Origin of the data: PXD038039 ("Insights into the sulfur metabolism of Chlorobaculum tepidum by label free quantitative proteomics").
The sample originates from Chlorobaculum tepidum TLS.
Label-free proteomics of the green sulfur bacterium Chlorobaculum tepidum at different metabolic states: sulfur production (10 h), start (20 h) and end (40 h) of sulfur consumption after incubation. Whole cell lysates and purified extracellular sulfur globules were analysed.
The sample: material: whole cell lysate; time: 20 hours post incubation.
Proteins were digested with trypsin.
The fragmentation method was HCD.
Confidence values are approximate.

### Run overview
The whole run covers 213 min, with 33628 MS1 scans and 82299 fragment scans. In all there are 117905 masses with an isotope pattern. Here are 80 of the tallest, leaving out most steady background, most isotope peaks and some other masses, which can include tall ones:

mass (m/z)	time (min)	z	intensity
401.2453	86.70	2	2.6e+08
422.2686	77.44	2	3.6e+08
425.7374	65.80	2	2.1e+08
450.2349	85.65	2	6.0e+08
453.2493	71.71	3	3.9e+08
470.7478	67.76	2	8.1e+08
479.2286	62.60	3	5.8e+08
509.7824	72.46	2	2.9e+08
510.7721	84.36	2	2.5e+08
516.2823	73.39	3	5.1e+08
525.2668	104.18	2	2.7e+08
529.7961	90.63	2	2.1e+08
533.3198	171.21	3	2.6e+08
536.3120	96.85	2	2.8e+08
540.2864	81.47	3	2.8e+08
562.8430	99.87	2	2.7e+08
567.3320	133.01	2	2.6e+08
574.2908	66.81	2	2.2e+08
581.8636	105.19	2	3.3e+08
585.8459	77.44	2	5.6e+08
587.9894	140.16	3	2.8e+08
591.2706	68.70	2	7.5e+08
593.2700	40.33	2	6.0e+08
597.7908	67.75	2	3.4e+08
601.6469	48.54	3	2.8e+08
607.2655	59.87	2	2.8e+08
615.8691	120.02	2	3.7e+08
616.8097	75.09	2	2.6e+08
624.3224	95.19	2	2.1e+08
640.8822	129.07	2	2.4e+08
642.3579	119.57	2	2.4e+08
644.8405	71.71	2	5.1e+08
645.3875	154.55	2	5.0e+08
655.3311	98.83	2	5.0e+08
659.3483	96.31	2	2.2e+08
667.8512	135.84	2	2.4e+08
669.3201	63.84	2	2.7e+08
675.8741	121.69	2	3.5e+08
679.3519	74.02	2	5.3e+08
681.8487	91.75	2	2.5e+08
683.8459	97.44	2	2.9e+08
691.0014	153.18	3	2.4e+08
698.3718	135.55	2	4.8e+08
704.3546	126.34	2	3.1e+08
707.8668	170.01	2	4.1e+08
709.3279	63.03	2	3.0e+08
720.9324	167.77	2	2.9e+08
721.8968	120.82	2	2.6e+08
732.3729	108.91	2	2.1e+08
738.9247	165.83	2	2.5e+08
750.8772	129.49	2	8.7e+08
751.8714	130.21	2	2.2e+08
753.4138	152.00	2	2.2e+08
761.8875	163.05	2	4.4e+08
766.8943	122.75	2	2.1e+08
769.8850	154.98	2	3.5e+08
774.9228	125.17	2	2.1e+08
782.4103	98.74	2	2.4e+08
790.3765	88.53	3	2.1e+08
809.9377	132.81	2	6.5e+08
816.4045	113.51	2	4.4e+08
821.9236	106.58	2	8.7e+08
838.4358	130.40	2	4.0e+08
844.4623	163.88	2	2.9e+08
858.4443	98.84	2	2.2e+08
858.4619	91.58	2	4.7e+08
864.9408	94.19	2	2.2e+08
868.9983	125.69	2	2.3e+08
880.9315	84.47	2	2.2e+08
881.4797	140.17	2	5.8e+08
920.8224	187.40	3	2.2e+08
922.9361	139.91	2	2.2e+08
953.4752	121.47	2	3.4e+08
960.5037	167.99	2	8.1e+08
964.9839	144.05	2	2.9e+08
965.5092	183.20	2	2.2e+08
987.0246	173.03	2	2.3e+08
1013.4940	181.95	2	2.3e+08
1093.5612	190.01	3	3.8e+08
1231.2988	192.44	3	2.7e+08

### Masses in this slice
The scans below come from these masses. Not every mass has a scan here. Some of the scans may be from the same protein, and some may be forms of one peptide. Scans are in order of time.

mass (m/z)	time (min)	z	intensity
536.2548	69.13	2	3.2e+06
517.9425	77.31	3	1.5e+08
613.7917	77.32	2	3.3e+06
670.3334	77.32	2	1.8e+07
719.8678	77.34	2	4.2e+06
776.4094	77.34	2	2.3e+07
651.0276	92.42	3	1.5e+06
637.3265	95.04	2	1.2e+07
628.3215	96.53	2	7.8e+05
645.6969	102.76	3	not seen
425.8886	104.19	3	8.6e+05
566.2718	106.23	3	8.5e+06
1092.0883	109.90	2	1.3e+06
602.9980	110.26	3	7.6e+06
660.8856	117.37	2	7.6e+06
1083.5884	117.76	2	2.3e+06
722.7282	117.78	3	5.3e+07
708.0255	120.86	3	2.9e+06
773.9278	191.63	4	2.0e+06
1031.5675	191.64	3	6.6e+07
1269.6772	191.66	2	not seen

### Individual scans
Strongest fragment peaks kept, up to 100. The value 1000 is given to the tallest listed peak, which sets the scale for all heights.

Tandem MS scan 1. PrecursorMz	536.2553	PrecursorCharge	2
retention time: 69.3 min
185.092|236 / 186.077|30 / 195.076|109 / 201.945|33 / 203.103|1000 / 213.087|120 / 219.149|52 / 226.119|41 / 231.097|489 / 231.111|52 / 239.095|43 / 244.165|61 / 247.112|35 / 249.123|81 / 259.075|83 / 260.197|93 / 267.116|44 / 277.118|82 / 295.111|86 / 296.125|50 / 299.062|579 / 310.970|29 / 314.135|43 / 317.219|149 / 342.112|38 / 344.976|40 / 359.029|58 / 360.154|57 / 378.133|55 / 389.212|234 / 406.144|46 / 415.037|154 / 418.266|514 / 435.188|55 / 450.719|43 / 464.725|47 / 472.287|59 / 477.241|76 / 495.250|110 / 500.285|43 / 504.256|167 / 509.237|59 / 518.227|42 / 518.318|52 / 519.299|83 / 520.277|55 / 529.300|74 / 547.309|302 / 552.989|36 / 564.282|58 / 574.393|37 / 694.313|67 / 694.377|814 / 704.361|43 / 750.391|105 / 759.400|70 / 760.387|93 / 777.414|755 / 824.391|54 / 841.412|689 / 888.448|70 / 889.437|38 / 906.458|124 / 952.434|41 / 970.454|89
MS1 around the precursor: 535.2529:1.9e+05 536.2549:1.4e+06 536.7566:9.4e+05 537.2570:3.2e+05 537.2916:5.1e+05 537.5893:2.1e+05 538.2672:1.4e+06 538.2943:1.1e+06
Identified fragments:
  260.197 y2
  317.219 y3
  418.266 y4
  547.309 y5
  694.377 y6
  841.412 y7
  970.454 y8
  231.097 b2
  378.133 b3
  529.300 y5-H2O
  777.414 y7-CH4SO
  824.391 y7-NH3
  906.458 y8-CH4SO
  213.087 b2-H2O
  314.135 b3-CH4SO
  203.103 a2
  504.256 prec-CH4SO(2+)
  249.123 internal-FE-CO
  267.116 internal-M(+15.99)F-CO
  277.118 internal-FE
  295.111 internal-M(+15.99)F
  435.188 internal-FETG
Possible sequences:
1. TEM(+15.99)FETGIK, secure, 99%
Protein: ATP synthase subunit beta 2 (atpD2, Q8KAC9)

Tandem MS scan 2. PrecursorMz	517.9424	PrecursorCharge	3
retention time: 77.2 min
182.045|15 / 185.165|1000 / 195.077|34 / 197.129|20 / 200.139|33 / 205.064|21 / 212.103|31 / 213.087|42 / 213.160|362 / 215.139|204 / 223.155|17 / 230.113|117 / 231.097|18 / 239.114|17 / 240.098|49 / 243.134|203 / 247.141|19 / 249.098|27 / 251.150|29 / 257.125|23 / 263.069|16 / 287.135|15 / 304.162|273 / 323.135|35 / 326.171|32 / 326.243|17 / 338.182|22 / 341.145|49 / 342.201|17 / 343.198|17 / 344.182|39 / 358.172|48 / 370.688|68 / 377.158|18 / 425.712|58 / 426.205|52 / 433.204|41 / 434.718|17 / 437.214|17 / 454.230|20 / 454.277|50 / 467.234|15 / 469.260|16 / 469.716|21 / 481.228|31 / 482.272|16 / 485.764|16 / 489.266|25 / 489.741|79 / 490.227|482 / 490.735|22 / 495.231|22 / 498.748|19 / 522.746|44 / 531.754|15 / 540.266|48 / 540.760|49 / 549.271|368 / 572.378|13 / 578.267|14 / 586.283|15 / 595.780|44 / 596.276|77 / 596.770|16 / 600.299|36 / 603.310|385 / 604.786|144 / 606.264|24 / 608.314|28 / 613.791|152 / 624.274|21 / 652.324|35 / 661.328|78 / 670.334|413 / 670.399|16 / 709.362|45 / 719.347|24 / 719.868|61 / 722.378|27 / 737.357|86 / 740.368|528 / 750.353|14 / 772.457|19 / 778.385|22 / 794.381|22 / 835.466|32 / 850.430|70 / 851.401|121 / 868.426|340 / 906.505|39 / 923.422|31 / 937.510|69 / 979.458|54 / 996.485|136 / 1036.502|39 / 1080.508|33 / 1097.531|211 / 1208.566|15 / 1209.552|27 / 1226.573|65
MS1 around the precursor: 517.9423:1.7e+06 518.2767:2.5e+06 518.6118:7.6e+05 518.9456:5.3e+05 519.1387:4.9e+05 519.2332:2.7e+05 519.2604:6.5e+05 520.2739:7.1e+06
Identified fragments:
  304.162 y2
  433.204 y3
  490.227 y4
  603.310 y5
  740.368 y6
  370.688 y6(2+)
  868.426 y7
  434.718 y7(2+)
  996.485 y8
  498.748 y8(2+)
  1097.531 y9
  549.271 y9(2+)
  1226.573 y10
  613.791 y10(2+)
  670.334 y11(2+)
  719.868 y12(2+)
  213.160 b2
  326.243 b3
  287.135 y2-NH3
  586.283 y5-NH3
  851.401 y7-NH3
  425.712 y7-H2O(2+)
  426.205 y7-NH3(2+)
  979.458 y8-NH3
  489.741 y8-H2O(2+)
  1080.508 y9-NH3
  540.266 y9-H2O(2+)
  540.760 y9-NH3(2+)
  1208.566 y10-H2O
  1209.552 y10-NH3
  604.786 y10-H2O(2+)
  661.328 y11-H2O(2+)
  185.165 a2
  212.103 internal-TQ-H2O
  213.087 internal-ET-H2O
  215.139 internal-LE-CO
  223.155 internal-HL-CO
  230.113 internal-TQ
  231.097 internal-ET
  243.134 internal-LE
  251.150 internal-HL
  257.125 internal-QQ
  326.171 internal-LET-H2O
  342.201 internal-VLE
  344.182 internal-LET
  358.172 internal-TQQ
  437.214 internal-HLGE
  495.231 internal-TQQH
Possible sequences:
1. LVLETQQHLGEER, secure, 99%
Protein: ATP synthase subunit beta 2 (atpD2, Q8KAC9)

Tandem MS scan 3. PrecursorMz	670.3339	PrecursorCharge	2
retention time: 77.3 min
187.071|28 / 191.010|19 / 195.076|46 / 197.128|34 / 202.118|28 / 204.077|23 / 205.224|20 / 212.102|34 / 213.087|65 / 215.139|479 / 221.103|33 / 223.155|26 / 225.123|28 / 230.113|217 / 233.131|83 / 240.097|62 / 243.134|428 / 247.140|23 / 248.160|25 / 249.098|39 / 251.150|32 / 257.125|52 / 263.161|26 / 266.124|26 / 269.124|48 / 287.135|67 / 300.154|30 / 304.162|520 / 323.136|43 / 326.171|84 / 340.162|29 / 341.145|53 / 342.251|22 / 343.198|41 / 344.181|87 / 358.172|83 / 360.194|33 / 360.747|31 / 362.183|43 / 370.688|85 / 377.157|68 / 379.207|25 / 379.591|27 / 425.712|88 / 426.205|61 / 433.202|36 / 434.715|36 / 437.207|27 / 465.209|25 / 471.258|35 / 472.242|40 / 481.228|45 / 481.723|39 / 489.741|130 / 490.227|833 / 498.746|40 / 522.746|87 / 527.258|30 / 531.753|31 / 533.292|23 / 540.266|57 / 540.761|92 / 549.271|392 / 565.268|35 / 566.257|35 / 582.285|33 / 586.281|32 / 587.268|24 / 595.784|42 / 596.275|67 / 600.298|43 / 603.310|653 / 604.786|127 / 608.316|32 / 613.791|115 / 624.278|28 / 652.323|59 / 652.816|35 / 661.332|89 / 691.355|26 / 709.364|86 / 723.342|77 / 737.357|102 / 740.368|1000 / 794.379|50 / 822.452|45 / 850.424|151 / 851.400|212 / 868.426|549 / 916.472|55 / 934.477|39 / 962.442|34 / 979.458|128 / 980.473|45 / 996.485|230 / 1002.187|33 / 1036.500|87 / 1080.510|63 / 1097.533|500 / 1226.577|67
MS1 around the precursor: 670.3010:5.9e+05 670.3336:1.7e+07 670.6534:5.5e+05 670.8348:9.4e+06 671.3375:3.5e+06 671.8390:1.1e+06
Relative to scan 2, the neutral mass is about 212.15 Da lighter. The two peak together, so the shorter may have broken off the longer in the ion source. Shared peaks include scan 2's y7, y7(2+), y8, y8(2+), y9, y9(2+), y10 and y10(2+).
Identified fragments:
  304.162 y2
  433.202 y3
  490.227 y4
  603.310 y5
  740.368 y6
  370.688 y6(2+)
  868.426 y7
  434.715 y7(2+)
  996.485 y8
  498.746 y8(2+)
  1097.533 y9
  549.271 y9(2+)
  1226.577 y10
  613.791 y10(2+)
  243.134 b2
  344.181 b3
  472.242 b4
  600.298 b5
  737.357 b6
  1036.500 b9
  287.135 y2-NH3
  586.281 y5-NH3
  723.342 y6-NH3
  851.400 y7-NH3
  425.712 y7-H2O(2+)
  426.205 y7-NH3(2+)
  979.458 y8-NH3
  489.741 y8-H2O(2+)
  1080.510 y9-NH3
  540.266 y9-H2O(2+)
  540.761 y9-NH3(2+)
  604.786 y10-H2O(2+)
  225.123 b2-H2O
  326.171 b3-H2O
  582.285 b5-H2O
  215.139 a2
  709.364 a6
  661.332 prec-H2O(2+)
  187.071 internal-GE
  202.118 internal-TQ-CO
  212.102 internal-TQ-H2O
  223.155 internal-HL-CO
  230.113 internal-TQ
  251.150 internal-HL
  257.125 internal-QQ
  266.124 internal-QH
  300.154 internal-LGE
  340.162 internal-TQQ-H2O
  358.172 internal-TQQ
  379.207 internal-QHL
Possible sequences:
1. LETQQHLGEER, secure, 99%
Protein: ATP synthase subunit beta 2 (atpD2, Q8KAC9)

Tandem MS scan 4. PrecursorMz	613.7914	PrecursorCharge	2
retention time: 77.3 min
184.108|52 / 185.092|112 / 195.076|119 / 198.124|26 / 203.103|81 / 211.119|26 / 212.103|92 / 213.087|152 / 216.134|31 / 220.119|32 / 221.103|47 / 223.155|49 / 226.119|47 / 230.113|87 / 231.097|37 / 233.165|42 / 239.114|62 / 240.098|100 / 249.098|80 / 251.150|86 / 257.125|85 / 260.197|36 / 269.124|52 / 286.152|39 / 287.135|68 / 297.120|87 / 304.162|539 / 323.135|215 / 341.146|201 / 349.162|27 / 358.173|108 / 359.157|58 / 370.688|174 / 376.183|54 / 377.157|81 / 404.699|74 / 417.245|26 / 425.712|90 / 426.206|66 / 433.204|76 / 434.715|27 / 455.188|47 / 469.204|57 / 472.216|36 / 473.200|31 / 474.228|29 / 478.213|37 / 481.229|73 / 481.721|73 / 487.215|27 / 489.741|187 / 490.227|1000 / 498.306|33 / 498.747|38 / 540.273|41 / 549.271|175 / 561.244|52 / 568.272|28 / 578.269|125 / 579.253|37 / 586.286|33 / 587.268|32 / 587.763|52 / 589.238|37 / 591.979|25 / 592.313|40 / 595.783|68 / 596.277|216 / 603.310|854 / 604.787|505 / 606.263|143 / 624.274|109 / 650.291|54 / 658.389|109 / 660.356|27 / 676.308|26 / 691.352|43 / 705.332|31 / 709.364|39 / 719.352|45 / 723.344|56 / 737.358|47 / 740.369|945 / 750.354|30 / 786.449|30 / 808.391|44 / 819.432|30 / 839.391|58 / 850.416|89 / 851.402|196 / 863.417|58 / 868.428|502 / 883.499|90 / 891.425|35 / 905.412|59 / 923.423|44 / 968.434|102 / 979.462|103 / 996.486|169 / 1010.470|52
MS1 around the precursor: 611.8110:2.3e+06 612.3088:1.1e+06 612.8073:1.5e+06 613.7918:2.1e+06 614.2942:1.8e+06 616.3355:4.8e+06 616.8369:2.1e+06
Relative to scan 3, this peptide measures about 113.09 Da lighter. The two peak together, so the shorter may have broken off the longer in the ion source. Recurring here: that scan's y5, y6, y6(2+), y7, y7(2+), y8, y8(2+) and y9(2+). Moved by the same mass: that scan's b3 to 231.097 (b2 here), b4 to 359.157 (b3 here), b5 to 487.215 (b4 here), b6 to 624.274 (b5 here), b9 to 923.423 (b8 here).
Identified fragments:
  304.162 y2
  433.204 y3
  490.227 y4
  603.310 y5
  740.369 y6
  370.688 y6(2+)
  868.428 y7
  434.715 y7(2+)
  996.486 y8
  498.747 y8(2+)
  549.271 y9(2+)
  231.097 b2
  359.157 b3
  487.215 b4
  624.274 b5
  737.358 b6
  923.423 b8
  286.152 y2-H2O
  287.135 y2-NH3
  472.216 y4-H2O
  473.200 y4-NH3
  586.286 y5-NH3
  723.344 y6-NH3
  850.416 y7-H2O
  851.402 y7-NH3
  425.712 y7-H2O(2+)
  426.206 y7-NH3(2+)
  979.462 y8-NH3
  489.741 y8-H2O(2+)
  213.087 b2-H2O
  341.146 b3-H2O
  469.204 b4-H2O
  606.263 b5-H2O
  719.352 b6-H2O
  905.412 b8-H2O
  203.103 a2
  596.277 a5
  709.364 a6
  604.787 prec-H2O(2+)
  212.103 internal-TQ-H2O
  223.155 internal-HL-CO
  230.113 internal-TQ
  251.150 internal-HL
  257.125 internal-QQ
  358.173 internal-TQQ
Possible sequences:
1. ETQQHLGEER, secure, 99%
Protein: ATP synthase subunit beta 2 (atpD2, Q8KAC9)

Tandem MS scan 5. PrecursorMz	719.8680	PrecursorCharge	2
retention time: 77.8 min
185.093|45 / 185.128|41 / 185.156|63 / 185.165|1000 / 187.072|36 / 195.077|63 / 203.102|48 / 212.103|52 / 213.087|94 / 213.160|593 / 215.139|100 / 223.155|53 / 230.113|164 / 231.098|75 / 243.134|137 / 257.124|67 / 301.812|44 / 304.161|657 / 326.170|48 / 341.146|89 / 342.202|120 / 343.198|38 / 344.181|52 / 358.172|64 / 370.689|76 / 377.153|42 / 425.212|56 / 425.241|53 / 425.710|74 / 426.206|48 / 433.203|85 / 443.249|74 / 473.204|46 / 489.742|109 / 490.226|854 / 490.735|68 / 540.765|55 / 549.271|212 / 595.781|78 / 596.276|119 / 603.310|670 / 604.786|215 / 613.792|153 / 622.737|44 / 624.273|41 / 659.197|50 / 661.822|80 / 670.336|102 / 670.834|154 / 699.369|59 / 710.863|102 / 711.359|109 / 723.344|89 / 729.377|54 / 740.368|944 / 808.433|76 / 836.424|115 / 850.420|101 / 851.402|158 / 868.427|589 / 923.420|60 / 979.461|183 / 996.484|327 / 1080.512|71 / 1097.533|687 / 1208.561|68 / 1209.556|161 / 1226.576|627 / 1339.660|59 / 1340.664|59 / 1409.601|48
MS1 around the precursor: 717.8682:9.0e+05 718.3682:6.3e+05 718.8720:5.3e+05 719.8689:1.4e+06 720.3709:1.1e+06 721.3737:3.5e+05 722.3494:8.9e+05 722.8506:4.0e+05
Relative to scan 3, the neutral mass is about 99.07 Da heavier. The two peak together, so the shorter may have broken off the longer in the ion source. The peaks in common include scan 3's y6, y6(2+), y7, y8, y9, y9(2+), y10 and y10(2+). Moved by the same mass: that scan's b2 to 342.202 (b3 here), b3 to 443.249 (b4 here), b5 to 699.369 (b6 here), b6 to 836.424 (b7 here).
Identified fragments:
  304.161 y2
  433.203 y3
  490.226 y4
  603.310 y5
  740.368 y6
  370.689 y6(2+)
  868.427 y7
  996.484 y8
  1097.533 y9
  549.271 y9(2+)
  1226.576 y10
  613.792 y10(2+)
  1339.660 y11
  670.336 y11(2+)
  213.160 b2
  342.202 b3
  443.249 b4
  699.369 b6
  836.424 b7
  473.204 y4-NH3
  723.344 y6-NH3
  850.420 y7-H2O
  851.402 y7-NH3
  425.710 y7-H2O(2+)
  426.206 y7-NH3(2+)
  979.461 y8-NH3
  489.742 y8-H2O(2+)
  1080.512 y9-NH3
  1208.561 y10-H2O
  1209.556 y10-NH3
  604.786 y10-H2O(2+)
  661.822 y11-NH3(2+)
  425.241 b4-H2O
  185.165 a2
  808.433 a7
  710.863 prec-H2O(2+)
  711.359 prec-NH3(2+)
  187.072 internal-GE
  203.102 internal-ET-CO
  212.103 internal-TQ-H2O
  213.087 internal-ET-H2O
  215.139 internal-LE-CO
  230.113 internal-TQ
  231.098 internal-ET
  243.134 internal-LE
  257.124 internal-QQ
  326.170 internal-LET-H2O
  344.181 internal-LET
  358.172 internal-TQQ
  670.834 y11(2+)+i
  1340.664 y11+i
Possible sequences:
1. VLETQQHLGEER, secure, 99%
Protein: ATP synthase subunit beta 2 (atpD2, Q8KAC9)

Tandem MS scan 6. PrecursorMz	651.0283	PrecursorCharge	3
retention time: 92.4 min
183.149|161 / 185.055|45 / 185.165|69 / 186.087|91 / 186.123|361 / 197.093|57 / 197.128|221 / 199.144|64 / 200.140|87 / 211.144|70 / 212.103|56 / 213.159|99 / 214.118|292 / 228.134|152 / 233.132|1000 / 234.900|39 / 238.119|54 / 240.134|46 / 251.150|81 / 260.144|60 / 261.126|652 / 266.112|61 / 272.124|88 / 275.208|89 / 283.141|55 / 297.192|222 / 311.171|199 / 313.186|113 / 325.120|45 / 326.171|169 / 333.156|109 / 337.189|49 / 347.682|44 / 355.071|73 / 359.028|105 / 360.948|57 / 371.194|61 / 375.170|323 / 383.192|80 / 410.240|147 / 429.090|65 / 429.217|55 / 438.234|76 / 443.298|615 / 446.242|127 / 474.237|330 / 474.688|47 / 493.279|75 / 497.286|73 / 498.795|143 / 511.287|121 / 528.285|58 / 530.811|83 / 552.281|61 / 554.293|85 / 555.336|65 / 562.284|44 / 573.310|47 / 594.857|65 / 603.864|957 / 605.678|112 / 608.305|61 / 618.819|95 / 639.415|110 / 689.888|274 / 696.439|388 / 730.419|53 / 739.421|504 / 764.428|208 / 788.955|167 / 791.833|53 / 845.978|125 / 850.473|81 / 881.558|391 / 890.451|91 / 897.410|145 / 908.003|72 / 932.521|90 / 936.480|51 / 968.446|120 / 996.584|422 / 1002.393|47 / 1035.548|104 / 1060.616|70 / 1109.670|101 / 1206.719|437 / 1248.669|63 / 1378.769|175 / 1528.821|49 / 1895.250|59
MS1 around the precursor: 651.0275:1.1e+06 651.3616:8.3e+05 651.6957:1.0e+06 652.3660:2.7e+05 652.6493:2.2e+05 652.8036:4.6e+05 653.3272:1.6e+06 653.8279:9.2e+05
Identified fragments:
  275.208 y2
  443.298 y4
  639.415 y6
  696.439 y7
  881.558 y9
  996.584 y10
  498.795 y10(2+)
  1109.670 y11
  555.336 y11(2+)
  1206.719 y12
  603.864 y12(2+)
  1378.769 y14
  689.888 y14(2+)
  739.421 y15(2+)
  788.955 y16(2+)
  845.978 y17(2+)
  261.126 b2
  375.170 b3
  474.237 b4
  573.310 b5
  594.857 y12-H2O(2+)
  730.419 y15-H2O(2+)
  197.128 b2-CH4SO
  311.171 b3-CH4SO
  410.240 b4-CH4SO
  233.132 a2
  446.242 a4
  183.149 internal-PI-CO
  186.123 internal-GK
  199.144 internal-VV
  200.140 internal-AK
  211.144 internal-PI
  214.118 internal-NV
  228.134 internal-LN
  272.124 internal-VGD
  297.192 internal-PAK
  313.186 internal-NVV
  326.171 internal-DPI
  371.194 internal-VVGD
  383.192 internal-GDPI
  511.287 internal-PIDGK
Possible sequences:
1. M(+15.99)LNVVGDPIDGKGPVPAKK, secure, 99%
Protein: ATP synthase subunit beta 2 (atpD2, Q8KAC9)

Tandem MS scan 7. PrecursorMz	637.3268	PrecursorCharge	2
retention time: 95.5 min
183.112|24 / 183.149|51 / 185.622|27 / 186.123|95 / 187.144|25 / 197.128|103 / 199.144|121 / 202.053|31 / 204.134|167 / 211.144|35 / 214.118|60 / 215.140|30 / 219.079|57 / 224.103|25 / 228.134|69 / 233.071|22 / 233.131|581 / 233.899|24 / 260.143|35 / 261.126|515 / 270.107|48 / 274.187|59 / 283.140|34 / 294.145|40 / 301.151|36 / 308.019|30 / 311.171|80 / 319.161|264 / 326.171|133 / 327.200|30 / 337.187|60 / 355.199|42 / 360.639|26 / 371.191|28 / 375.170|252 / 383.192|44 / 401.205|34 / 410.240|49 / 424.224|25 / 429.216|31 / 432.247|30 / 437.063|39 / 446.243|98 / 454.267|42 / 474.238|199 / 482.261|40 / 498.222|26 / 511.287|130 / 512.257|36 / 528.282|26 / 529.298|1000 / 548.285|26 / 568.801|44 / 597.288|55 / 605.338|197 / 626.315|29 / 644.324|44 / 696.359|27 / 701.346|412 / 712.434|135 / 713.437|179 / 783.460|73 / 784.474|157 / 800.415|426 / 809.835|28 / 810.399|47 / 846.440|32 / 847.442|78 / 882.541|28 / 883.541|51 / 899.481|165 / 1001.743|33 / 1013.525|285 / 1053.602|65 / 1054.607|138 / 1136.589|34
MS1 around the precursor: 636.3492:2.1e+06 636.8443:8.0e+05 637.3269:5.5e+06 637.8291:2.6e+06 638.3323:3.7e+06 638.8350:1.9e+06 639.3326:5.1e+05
Against scan 6, this peptide measures about 677.42 Da lighter. The peaks in common include scan 6's b2, b3 and b4. Moved by the same mass: scan 6's y9 to 204.134 (y2 here), y10 to 319.161 (y3 here), y11 to 432.247 (y4 here), y12 to 529.298 (y5 here), y14 to 701.346 (y7 here).
Identified fragments:
  204.134 y2
  319.161 y3
  432.247 y4
  529.298 y5
  644.324 y6
  701.346 y7
  800.415 y8
  899.481 y9
  1013.525 y10
  261.126 b2
  375.170 b3
  474.238 b4
  186.123 y2-H2O
  301.151 y3-H2O
  511.287 y5-H2O
  626.315 y6-H2O
  197.128 b2-CH4SO
  311.171 b3-CH4SO
  410.240 b4-CH4SO
  233.131 a2
  446.243 a4
  183.149 internal-PI-CO
  199.144 internal-VV
  211.144 internal-PI
  214.118 internal-NV
  228.134 internal-LN
  270.107 internal-GDP
  326.171 internal-DPI
  327.200 internal-LNV
  371.191 internal-VVGD
  383.192 internal-GDPI
Possible sequences:
1. M(+15.99)LNVVGDPIDGK, secure, 99%
Protein: ATP synthase subunit beta 2 (atpD2, Q8KAC9)

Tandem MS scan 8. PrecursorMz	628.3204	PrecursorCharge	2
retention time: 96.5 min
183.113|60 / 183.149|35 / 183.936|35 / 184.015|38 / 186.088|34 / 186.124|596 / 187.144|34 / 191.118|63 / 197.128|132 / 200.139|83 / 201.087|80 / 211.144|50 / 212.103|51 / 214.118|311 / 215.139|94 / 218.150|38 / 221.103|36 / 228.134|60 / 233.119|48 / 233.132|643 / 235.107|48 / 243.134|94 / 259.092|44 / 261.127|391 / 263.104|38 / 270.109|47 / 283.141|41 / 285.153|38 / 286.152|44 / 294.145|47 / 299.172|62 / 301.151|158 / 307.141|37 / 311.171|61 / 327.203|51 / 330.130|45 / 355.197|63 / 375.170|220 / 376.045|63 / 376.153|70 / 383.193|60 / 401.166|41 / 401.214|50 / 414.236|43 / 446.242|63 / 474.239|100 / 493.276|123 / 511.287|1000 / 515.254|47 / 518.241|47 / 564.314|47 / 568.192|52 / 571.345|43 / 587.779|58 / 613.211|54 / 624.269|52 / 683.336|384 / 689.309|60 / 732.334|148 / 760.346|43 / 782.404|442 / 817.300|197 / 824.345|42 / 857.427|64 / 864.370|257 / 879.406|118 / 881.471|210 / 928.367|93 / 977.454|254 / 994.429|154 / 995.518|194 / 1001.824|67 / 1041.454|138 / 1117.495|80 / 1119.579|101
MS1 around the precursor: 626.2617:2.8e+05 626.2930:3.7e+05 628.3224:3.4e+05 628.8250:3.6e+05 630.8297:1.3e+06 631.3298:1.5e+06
Relative to scan 7, the neutral mass is about 18.01 Da lighter. The peaks in common include scan 7's b2, b3 and b4. Moved by the same mass: that scan's y3 to 301.151, y4 to 414.236, y5 to 511.287, y7 to 683.336, y8 to 782.404.
Identified fragments:
  301.151 y3
  414.236 y4
  511.287 y5
  683.336 y7
  782.404 y8
  881.471 y9
  995.518 y10
  261.127 b2
  375.170 b3
  474.239 b4
  186.124 y2-H2O
  283.141 y3-H2O
  493.276 y5-H2O
  383.193 y8-NH3(2+)
  197.128 b2-CH4SO
  311.171 b3-CH4SO
  233.132 a2
  446.242 a4
  183.149 internal-PI-CO
  200.139 internal-LN-CO
  211.144 internal-PI
  214.118 internal-NV
  228.134 internal-LN
  270.109 internal-GDP
  327.203 internal-LNV
Possible sequences:
1. M(+15.99)LNVVGDPID(-18.01)GK, uncertain, 55%
2. something unlisted, uncertain, 45%
Protein: ATP synthase subunit beta 2 (atpD2, Q8KAC9), if the peptide is right

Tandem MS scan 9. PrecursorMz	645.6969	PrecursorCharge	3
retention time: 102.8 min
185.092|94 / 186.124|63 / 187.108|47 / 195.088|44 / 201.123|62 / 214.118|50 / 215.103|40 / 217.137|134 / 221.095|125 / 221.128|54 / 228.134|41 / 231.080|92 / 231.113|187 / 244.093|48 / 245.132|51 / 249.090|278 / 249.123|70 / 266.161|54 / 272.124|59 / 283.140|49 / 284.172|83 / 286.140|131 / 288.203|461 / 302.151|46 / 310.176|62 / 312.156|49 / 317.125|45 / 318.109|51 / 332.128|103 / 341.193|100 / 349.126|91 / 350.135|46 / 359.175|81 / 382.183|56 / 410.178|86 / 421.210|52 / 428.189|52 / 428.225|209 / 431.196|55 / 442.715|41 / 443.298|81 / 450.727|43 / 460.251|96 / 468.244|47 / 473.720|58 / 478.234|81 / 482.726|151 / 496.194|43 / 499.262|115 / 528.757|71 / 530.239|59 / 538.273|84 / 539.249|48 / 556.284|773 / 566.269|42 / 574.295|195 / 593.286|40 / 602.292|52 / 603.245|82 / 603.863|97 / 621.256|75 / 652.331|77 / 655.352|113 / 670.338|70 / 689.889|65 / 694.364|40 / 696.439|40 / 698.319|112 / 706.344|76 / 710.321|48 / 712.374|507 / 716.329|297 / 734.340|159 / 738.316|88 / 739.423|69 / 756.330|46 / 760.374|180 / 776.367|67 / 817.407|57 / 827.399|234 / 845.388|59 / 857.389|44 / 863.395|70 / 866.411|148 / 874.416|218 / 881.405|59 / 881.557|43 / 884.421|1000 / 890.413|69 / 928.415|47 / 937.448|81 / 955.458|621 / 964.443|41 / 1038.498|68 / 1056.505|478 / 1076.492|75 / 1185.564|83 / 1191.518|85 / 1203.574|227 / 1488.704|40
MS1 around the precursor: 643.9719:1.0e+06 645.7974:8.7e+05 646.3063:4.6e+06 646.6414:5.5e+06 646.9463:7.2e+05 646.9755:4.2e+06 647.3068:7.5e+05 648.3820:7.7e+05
Against scan 6, the neutral mass is about 15.99 Da lighter. Shared peaks include that scan's y4, y7, y9, y12(2+), y14(2+) and y15(2+). Moved by the same mass: that scan's b2 to 245.132, b3 to 359.175.
Identified fragments:
  443.298 y4
  696.439 y7
  881.557 y9
  603.863 y12(2+)
  689.889 y14(2+)
  739.423 y15(2+)
  245.132 b2
  359.175 b3
  217.137 a2
Possible sequences:
1. MLNVVGDPIDGKGPVPAKK, probable, 90%
Protein: ATP synthase subunit beta 2 (atpD2, Q8KAC9)
Another precursor seems to contribute: M(+15.99)TTVDGLFTAGDGVGASGHK (3+), giving b2 249.090, y2 284.172, y3 341.193, b3 350.135, y4 428.225, y5 499.262, y6 556.284, b6 621.256, y7 655.352, y8 712.374, b7 734.340, y9 827.399, b8 881.405, y10 884.421, y11 955.458, y12 1056.505, y13 1203.574, y16 1488.704

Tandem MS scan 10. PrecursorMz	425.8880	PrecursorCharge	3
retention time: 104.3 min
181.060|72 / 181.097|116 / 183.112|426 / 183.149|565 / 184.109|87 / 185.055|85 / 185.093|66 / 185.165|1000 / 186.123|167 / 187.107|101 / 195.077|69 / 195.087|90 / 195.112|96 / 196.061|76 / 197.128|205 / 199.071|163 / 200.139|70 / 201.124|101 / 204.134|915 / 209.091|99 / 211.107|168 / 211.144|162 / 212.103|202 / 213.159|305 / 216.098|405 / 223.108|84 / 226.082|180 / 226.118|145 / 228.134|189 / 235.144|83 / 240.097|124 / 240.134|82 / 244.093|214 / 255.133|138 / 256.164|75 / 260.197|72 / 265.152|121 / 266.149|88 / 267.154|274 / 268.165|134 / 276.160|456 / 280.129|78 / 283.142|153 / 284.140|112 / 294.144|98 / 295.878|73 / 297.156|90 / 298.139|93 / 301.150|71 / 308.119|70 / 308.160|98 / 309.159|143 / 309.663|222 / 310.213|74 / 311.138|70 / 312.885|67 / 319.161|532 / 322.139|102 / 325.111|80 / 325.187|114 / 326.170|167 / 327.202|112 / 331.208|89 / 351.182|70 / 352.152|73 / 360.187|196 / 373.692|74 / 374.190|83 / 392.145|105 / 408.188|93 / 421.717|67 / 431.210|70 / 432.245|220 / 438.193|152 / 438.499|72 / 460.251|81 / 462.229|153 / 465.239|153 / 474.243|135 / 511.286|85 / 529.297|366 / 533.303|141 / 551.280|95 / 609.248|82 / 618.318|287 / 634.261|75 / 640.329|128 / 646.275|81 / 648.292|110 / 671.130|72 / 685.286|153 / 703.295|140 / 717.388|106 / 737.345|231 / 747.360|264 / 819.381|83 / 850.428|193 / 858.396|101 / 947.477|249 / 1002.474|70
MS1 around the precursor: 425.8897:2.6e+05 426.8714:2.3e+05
Identified fragments:
  204.134 y2
  319.161 y3
  432.245 y4
  529.297 y5
  265.152 y5(2+)
  186.123 y2-H2O
  187.107 y2-NH3
  301.150 y3-H2O
  511.286 y5-H2O
  197.128 b2-CH4SO
Possible sequences:
1. M(+15.99)LNVVGDPIDGK selected as M+2, secure, 99%
Protein: ATP synthase subunit beta 2 (atpD2, Q8KAC9)

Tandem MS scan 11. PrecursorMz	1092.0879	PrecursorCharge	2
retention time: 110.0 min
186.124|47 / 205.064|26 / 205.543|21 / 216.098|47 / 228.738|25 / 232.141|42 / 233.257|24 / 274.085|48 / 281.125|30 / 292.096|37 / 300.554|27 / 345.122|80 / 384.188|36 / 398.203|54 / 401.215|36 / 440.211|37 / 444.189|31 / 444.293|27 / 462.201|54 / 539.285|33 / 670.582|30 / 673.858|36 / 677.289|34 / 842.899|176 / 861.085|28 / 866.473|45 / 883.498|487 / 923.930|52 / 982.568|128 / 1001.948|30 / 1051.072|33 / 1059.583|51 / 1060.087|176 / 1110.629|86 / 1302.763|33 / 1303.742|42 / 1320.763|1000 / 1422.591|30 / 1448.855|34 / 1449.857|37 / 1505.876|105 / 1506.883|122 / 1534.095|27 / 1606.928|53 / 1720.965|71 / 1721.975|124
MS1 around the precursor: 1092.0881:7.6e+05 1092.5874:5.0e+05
Identified fragments:
  232.141 y2
  444.293 y4
  883.498 y9
  982.568 y10
  1110.629 y11
  1320.763 y13
  1448.855 y14
  1505.876 y15
  1606.928 y16
  1720.965 y17
  205.064 b2
  292.096 b3
  462.201 b5
  677.289 b7
  866.473 y9-NH3
  1302.763 y13-H2O
  1303.742 y13-NH3
  274.085 b3-H2O
  345.122 b4-H2O
  398.203 b5-CH4SO
  444.189 b5-H2O
  1059.583 prec-CH4SO(2+)
  186.124 internal-GK
  216.098 internal-NT
  401.215 internal-NTGK
  440.211 internal-PVGGE
  539.285 internal-PVGGEV
  1060.087 prec-CH4SO(2+)+i
  1449.857 y14+i
  1506.883 y15+i
  1721.975 y17+i
Possible sequences:
1. GM(+15.99)SAVNTGKPIQVPVGGEVLGR selected as M+1, secure, 99%
Protein: ATP synthase subunit beta 2 (atpD2, Q8KAC9)

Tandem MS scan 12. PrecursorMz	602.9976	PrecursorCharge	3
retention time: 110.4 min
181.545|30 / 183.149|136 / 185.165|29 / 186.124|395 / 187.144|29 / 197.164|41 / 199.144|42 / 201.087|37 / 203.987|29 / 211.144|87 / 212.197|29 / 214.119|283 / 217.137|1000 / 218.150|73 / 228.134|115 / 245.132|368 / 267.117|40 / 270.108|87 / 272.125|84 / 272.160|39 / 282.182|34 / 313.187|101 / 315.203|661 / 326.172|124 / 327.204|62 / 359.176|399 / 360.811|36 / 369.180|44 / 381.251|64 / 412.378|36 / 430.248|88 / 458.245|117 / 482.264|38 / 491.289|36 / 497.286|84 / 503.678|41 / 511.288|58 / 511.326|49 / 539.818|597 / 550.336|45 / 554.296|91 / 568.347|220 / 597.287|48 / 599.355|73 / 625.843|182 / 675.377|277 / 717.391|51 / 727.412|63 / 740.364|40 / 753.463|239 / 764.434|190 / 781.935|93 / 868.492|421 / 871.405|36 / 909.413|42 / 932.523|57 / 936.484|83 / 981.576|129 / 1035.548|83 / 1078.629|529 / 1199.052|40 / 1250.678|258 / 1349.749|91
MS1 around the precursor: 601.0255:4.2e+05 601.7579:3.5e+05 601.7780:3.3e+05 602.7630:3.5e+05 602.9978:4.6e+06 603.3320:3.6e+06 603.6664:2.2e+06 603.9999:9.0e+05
Compared with scan 9, the neutral mass is about 128.10 Da lighter. The peaks in common include that scan's b2 and b3. Shifted by that mass, divided by the ion's charge: scan 9's y4 to 315.203 (y3 here), y7 to 568.347 (y6 here), y9 to 753.463 (y8 here), y12(2+) to 539.818 (y11(2+) here), y14(2+) to 625.843 (y13(2+) here).
Identified fragments:
  218.150 y2
  315.203 y3
  511.326 y5
  568.347 y6
  753.463 y8
  868.492 y9
  981.576 y10
  491.289 y10(2+)
  1078.629 y11
  539.818 y11(2+)
  1250.678 y13
  625.843 y13(2+)
  1349.749 y14
  675.377 y14(2+)
  781.935 y16(2+)
  245.132 b2
  359.176 b3
  458.245 b4
  217.137 a2
  430.248 a4
  183.149 internal-PI-CO
  186.124 internal-GK
  199.144 internal-VV
  211.144 internal-PI
  214.119 internal-NV
  228.134 internal-LN
  270.108 internal-GDP
  272.125 internal-VGD
  313.187 internal-NVV
  326.172 internal-DPI
  327.204 internal-LNV
  369.180 internal-VGDP
  511.288 internal-PIDGK
Possible sequences:
1. MLNVVGDPIDGKGPVPAK, secure, 99%
Protein: ATP synthase subunit beta 2 (atpD2, Q8KAC9)

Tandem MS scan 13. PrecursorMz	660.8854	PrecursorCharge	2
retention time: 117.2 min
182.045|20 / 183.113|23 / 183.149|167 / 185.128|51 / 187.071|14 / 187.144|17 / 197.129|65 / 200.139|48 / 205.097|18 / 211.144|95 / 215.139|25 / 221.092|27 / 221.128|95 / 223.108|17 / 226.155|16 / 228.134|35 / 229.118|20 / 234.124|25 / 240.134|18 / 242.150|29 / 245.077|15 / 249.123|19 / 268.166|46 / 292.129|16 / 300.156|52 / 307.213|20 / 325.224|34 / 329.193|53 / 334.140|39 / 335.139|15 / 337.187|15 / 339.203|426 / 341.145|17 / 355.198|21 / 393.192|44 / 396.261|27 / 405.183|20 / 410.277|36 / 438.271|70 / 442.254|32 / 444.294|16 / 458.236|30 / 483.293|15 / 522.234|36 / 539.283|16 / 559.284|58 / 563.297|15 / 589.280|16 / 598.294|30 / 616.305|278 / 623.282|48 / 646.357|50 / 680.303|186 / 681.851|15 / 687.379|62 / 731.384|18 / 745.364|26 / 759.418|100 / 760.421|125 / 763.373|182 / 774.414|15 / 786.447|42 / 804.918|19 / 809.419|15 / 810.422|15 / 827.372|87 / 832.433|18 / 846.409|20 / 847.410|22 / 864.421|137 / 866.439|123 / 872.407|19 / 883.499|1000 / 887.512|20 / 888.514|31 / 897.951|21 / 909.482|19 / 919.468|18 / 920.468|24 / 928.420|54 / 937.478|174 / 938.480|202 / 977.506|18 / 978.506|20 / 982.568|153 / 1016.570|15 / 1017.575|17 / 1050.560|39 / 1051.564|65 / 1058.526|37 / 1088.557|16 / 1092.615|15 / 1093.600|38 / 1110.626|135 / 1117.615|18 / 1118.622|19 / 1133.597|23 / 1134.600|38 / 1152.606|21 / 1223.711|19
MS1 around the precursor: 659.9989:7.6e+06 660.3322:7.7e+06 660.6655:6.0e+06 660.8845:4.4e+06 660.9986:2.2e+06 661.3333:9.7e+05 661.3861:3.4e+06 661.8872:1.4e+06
Identified fragments:
  444.294 y4
  687.379 y7
  786.447 y8
  883.499 y9
  442.254 y9(2+)
  982.568 y10
  1110.626 y11
  1223.711 y12
  211.144 b2
  339.203 b3
  438.271 b4
  1092.615 y11-H2O
  1093.600 y11-NH3
  183.149 a2
  410.277 a4
  539.283 internal-PVGGEV
Possible sequences:
1. PIQVPVGGEVLGR, secure, 99%
Protein: ATP synthase subunit beta 2 (atpD2, Q8KAC9)

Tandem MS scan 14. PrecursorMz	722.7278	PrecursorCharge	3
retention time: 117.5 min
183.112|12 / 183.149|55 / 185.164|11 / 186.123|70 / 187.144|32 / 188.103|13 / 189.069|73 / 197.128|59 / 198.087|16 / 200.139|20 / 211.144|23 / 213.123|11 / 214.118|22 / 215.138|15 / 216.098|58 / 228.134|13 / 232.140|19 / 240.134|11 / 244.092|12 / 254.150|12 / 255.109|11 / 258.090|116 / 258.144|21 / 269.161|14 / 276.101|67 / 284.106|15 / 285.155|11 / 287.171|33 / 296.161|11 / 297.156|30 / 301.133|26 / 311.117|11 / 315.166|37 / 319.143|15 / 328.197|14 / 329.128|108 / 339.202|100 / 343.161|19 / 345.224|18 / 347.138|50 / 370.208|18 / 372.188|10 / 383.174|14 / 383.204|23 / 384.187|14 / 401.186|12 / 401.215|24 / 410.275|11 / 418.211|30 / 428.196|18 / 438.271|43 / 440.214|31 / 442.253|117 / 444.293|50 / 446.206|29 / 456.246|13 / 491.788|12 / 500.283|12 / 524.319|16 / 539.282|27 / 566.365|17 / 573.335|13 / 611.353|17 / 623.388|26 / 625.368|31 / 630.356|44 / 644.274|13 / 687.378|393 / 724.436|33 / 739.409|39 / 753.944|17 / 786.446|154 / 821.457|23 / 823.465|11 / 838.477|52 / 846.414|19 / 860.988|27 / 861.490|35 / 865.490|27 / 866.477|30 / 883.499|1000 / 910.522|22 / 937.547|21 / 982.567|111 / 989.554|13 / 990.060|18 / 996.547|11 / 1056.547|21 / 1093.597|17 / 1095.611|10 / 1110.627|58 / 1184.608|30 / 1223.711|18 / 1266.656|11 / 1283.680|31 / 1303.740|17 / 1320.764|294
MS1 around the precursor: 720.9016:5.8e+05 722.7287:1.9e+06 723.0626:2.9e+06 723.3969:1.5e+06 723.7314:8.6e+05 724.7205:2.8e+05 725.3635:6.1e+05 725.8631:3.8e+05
Relative to scan 13, the neutral mass is about 845.41 Da heavier. Recurring here: that scan's y4, y7, y8, y9, y9(2+), y10, y11 and y12. Moved by the same mass: scan 13's b2 to 1056.547 (b11 here), b3 to 1184.608 (b12 here), b4 to 1283.680 (b13 here).
Identified fragments:
  232.140 y2
  345.224 y3
  444.293 y4
  573.335 y5
  287.171 y5(2+)
  630.356 y6
  687.378 y7
  786.446 y8
  883.499 y9
  442.253 y9(2+)
  982.567 y10
  491.788 y10(2+)
  1110.627 y11
  1223.711 y12
  1320.764 y13
  860.988 y17(2+)
  910.522 y18(2+)
  989.554 y20(2+)
  189.069 b2
  276.101 b3
  347.138 b4
  446.206 b5
  846.414 b9
  1056.547 b11
  1184.608 b12
  1283.680 b13
  328.197 y3-NH3
  865.490 y9-H2O
  866.477 y9-NH3
  1093.597 y11-NH3
  1303.740 y13-NH3
  258.090 b3-H2O
  329.128 b4-H2O
  428.196 b5-H2O
  644.274 b7-NH3
  1266.656 b13-NH3
  319.143 a4
  418.211 a5
  183.149 internal-PI-CO
  186.123 internal-GK
  188.103 internal-NT-CO
  197.128 internal-VP
  198.087 internal-NT-H2O
  200.139 internal-QV-CO
  211.144 internal-PI
  214.118 internal-VN
  216.098 internal-NT
  228.134 internal-QV
  240.134 internal-SAV-H2O
  244.092 internal-GGE
  254.150 internal-PVG
  258.144 internal-SAV
  285.155 internal-AVN
  297.156 internal-VNT-H2O
  315.166 internal-VNT
  339.202 internal-PIQ
  343.161 internal-VGGE
  372.188 internal-SAVN
  401.215 internal-NTGK
  438.271 internal-PIQV
  440.214 internal-PVGGE
  539.282 internal-PVGGEV
  861.490 y17(2+)+i
  990.060 y20(2+)+i
Possible sequences:
1. GMSAVNTGKPIQVPVGGEVLGR, secure, 99%
Protein: ATP synthase subunit beta 2 (atpD2, Q8KAC9)

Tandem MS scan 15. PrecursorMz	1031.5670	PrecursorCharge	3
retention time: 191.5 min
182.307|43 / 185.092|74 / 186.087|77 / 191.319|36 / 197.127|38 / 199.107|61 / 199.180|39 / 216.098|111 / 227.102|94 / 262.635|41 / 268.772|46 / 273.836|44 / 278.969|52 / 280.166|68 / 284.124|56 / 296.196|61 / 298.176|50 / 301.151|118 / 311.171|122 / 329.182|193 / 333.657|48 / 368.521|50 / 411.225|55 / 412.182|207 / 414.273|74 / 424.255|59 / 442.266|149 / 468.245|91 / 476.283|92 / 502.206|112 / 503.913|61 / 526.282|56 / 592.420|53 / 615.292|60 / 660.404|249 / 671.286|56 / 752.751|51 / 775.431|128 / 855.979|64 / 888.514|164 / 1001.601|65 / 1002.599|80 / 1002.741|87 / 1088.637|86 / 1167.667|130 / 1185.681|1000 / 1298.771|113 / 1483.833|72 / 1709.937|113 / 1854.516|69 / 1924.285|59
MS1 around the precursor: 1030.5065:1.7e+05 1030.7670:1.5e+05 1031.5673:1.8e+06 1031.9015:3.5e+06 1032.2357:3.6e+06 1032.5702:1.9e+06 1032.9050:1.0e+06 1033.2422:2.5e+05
Identified fragments:
  476.283 y4
  660.404 y6
  775.431 y7
  888.514 y8
  1001.601 y9
  1088.637 y10
  1185.681 y11
  1298.771 y12
  1709.937 y16
  329.182 b3
  442.266 b4
  1167.667 y11-H2O
  311.171 b3-H2O
  424.255 b4-H2O
  414.273 a4
  185.092 internal-PS
  186.087 internal-GQ
  197.127 internal-PV
  199.107 internal-PE-CO
  216.098 internal-SQ
  227.102 internal-PE
  280.166 internal-LPS-H2O
  284.124 internal-PEG
  296.196 internal-PVV
  298.176 internal-LPS
  411.225 internal-PVVD
  412.182 internal-PEGQ
  1002.599 y9+i
Possible sequences:
1. ISQIIGPVVDVDFPEGQLPSILDALTVTR, probable, 90%
Protein: ATP synthase subunit beta 2 (atpD2, Q8KAC9)

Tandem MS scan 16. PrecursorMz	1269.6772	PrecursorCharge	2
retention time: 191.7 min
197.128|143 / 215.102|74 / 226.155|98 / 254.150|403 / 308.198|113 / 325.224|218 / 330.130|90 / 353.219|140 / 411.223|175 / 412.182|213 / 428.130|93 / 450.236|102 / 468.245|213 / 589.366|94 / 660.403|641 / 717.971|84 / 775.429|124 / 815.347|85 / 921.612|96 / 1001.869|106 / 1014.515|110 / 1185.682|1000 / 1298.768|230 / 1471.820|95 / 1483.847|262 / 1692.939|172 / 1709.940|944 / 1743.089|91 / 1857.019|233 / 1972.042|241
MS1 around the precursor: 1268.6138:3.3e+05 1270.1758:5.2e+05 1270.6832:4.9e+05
Relative to scan 15, the neutral mass is about 554.34 Da lighter. Shared peaks include that scan's y6, y7, y11, y12 and y16.
Identified fragments:
  589.366 y5
  660.403 y6
  775.429 y7
  1185.682 y11
  1298.768 y12
  1483.847 y14
  1709.940 y16
  1857.019 y17
  1972.042 y18
  254.150 b3
  353.219 b4
  468.245 b5
  450.236 b5-H2O
  226.155 a3
  325.224 a4
  197.128 internal-PV
  215.102 internal-VD
  330.130 internal-DVD
  411.223 internal-PVVD
  412.182 internal-PEGQ
Possible sequences:
1. GPVVDVDFPEGQLPSILDALTVTR, secure, 99%
Protein: ATP synthase subunit beta 2 (atpD2, Q8KAC9)

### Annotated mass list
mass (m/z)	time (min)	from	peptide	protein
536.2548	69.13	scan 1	TEM(+15.99)FETGIK	atpD2
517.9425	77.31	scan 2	LVLETQQHLGEER	atpD2
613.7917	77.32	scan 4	ETQQHLGEER	atpD2
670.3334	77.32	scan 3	LETQQHLGEER	atpD2
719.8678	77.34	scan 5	VLETQQHLGEER	atpD2
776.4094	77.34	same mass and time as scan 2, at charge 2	LVLETQQHLGEER	atpD2
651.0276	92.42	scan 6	M(+15.99)LNVVGDPIDGKGPVPAKK	atpD2
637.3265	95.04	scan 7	M(+15.99)LNVVGDPIDGK	atpD2
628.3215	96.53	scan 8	M(+15.99)LNVVGDPID(-18.01)GK (uncertain)	atpD2, if the peptide is right
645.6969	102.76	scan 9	MLNVVGDPIDGKGPVPAKK	atpD2
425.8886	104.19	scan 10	M(+15.99)LNVVGDPIDGK selected as M+2	atpD2
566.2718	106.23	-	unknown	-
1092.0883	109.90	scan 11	GM(+15.99)SAVNTGKPIQVPVGGEVLGR selected as M+1	atpD2
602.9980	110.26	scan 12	MLNVVGDPIDGKGPVPAK	atpD2
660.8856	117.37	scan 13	PIQVPVGGEVLGR	atpD2
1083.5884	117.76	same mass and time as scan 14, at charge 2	GMSAVNTGKPIQVPVGGEVLGR	atpD2
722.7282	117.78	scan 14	GMSAVNTGKPIQVPVGGEVLGR	atpD2
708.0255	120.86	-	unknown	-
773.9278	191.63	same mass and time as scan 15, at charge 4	ISQIIGPVVDVDFPEGQLPSILDALTVTR	atpD2
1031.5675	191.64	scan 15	ISQIIGPVVDVDFPEGQLPSILDALTVTR	atpD2
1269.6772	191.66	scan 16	GPVVDVDFPEGQLPSILDALTVTR	atpD2

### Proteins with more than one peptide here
- Scans 1, 2, 3, 4, 5, 6, 7, 9, 10, 11, 12, 13, 14, 15 and 16: 12 peptides of ATP synthase subunit beta 2 (atpD2, Q8KAC9). These scans cover residues 6-34, 40-52, 67-107 and 125-133 of its 462 residues. Scan 8 may belong here too.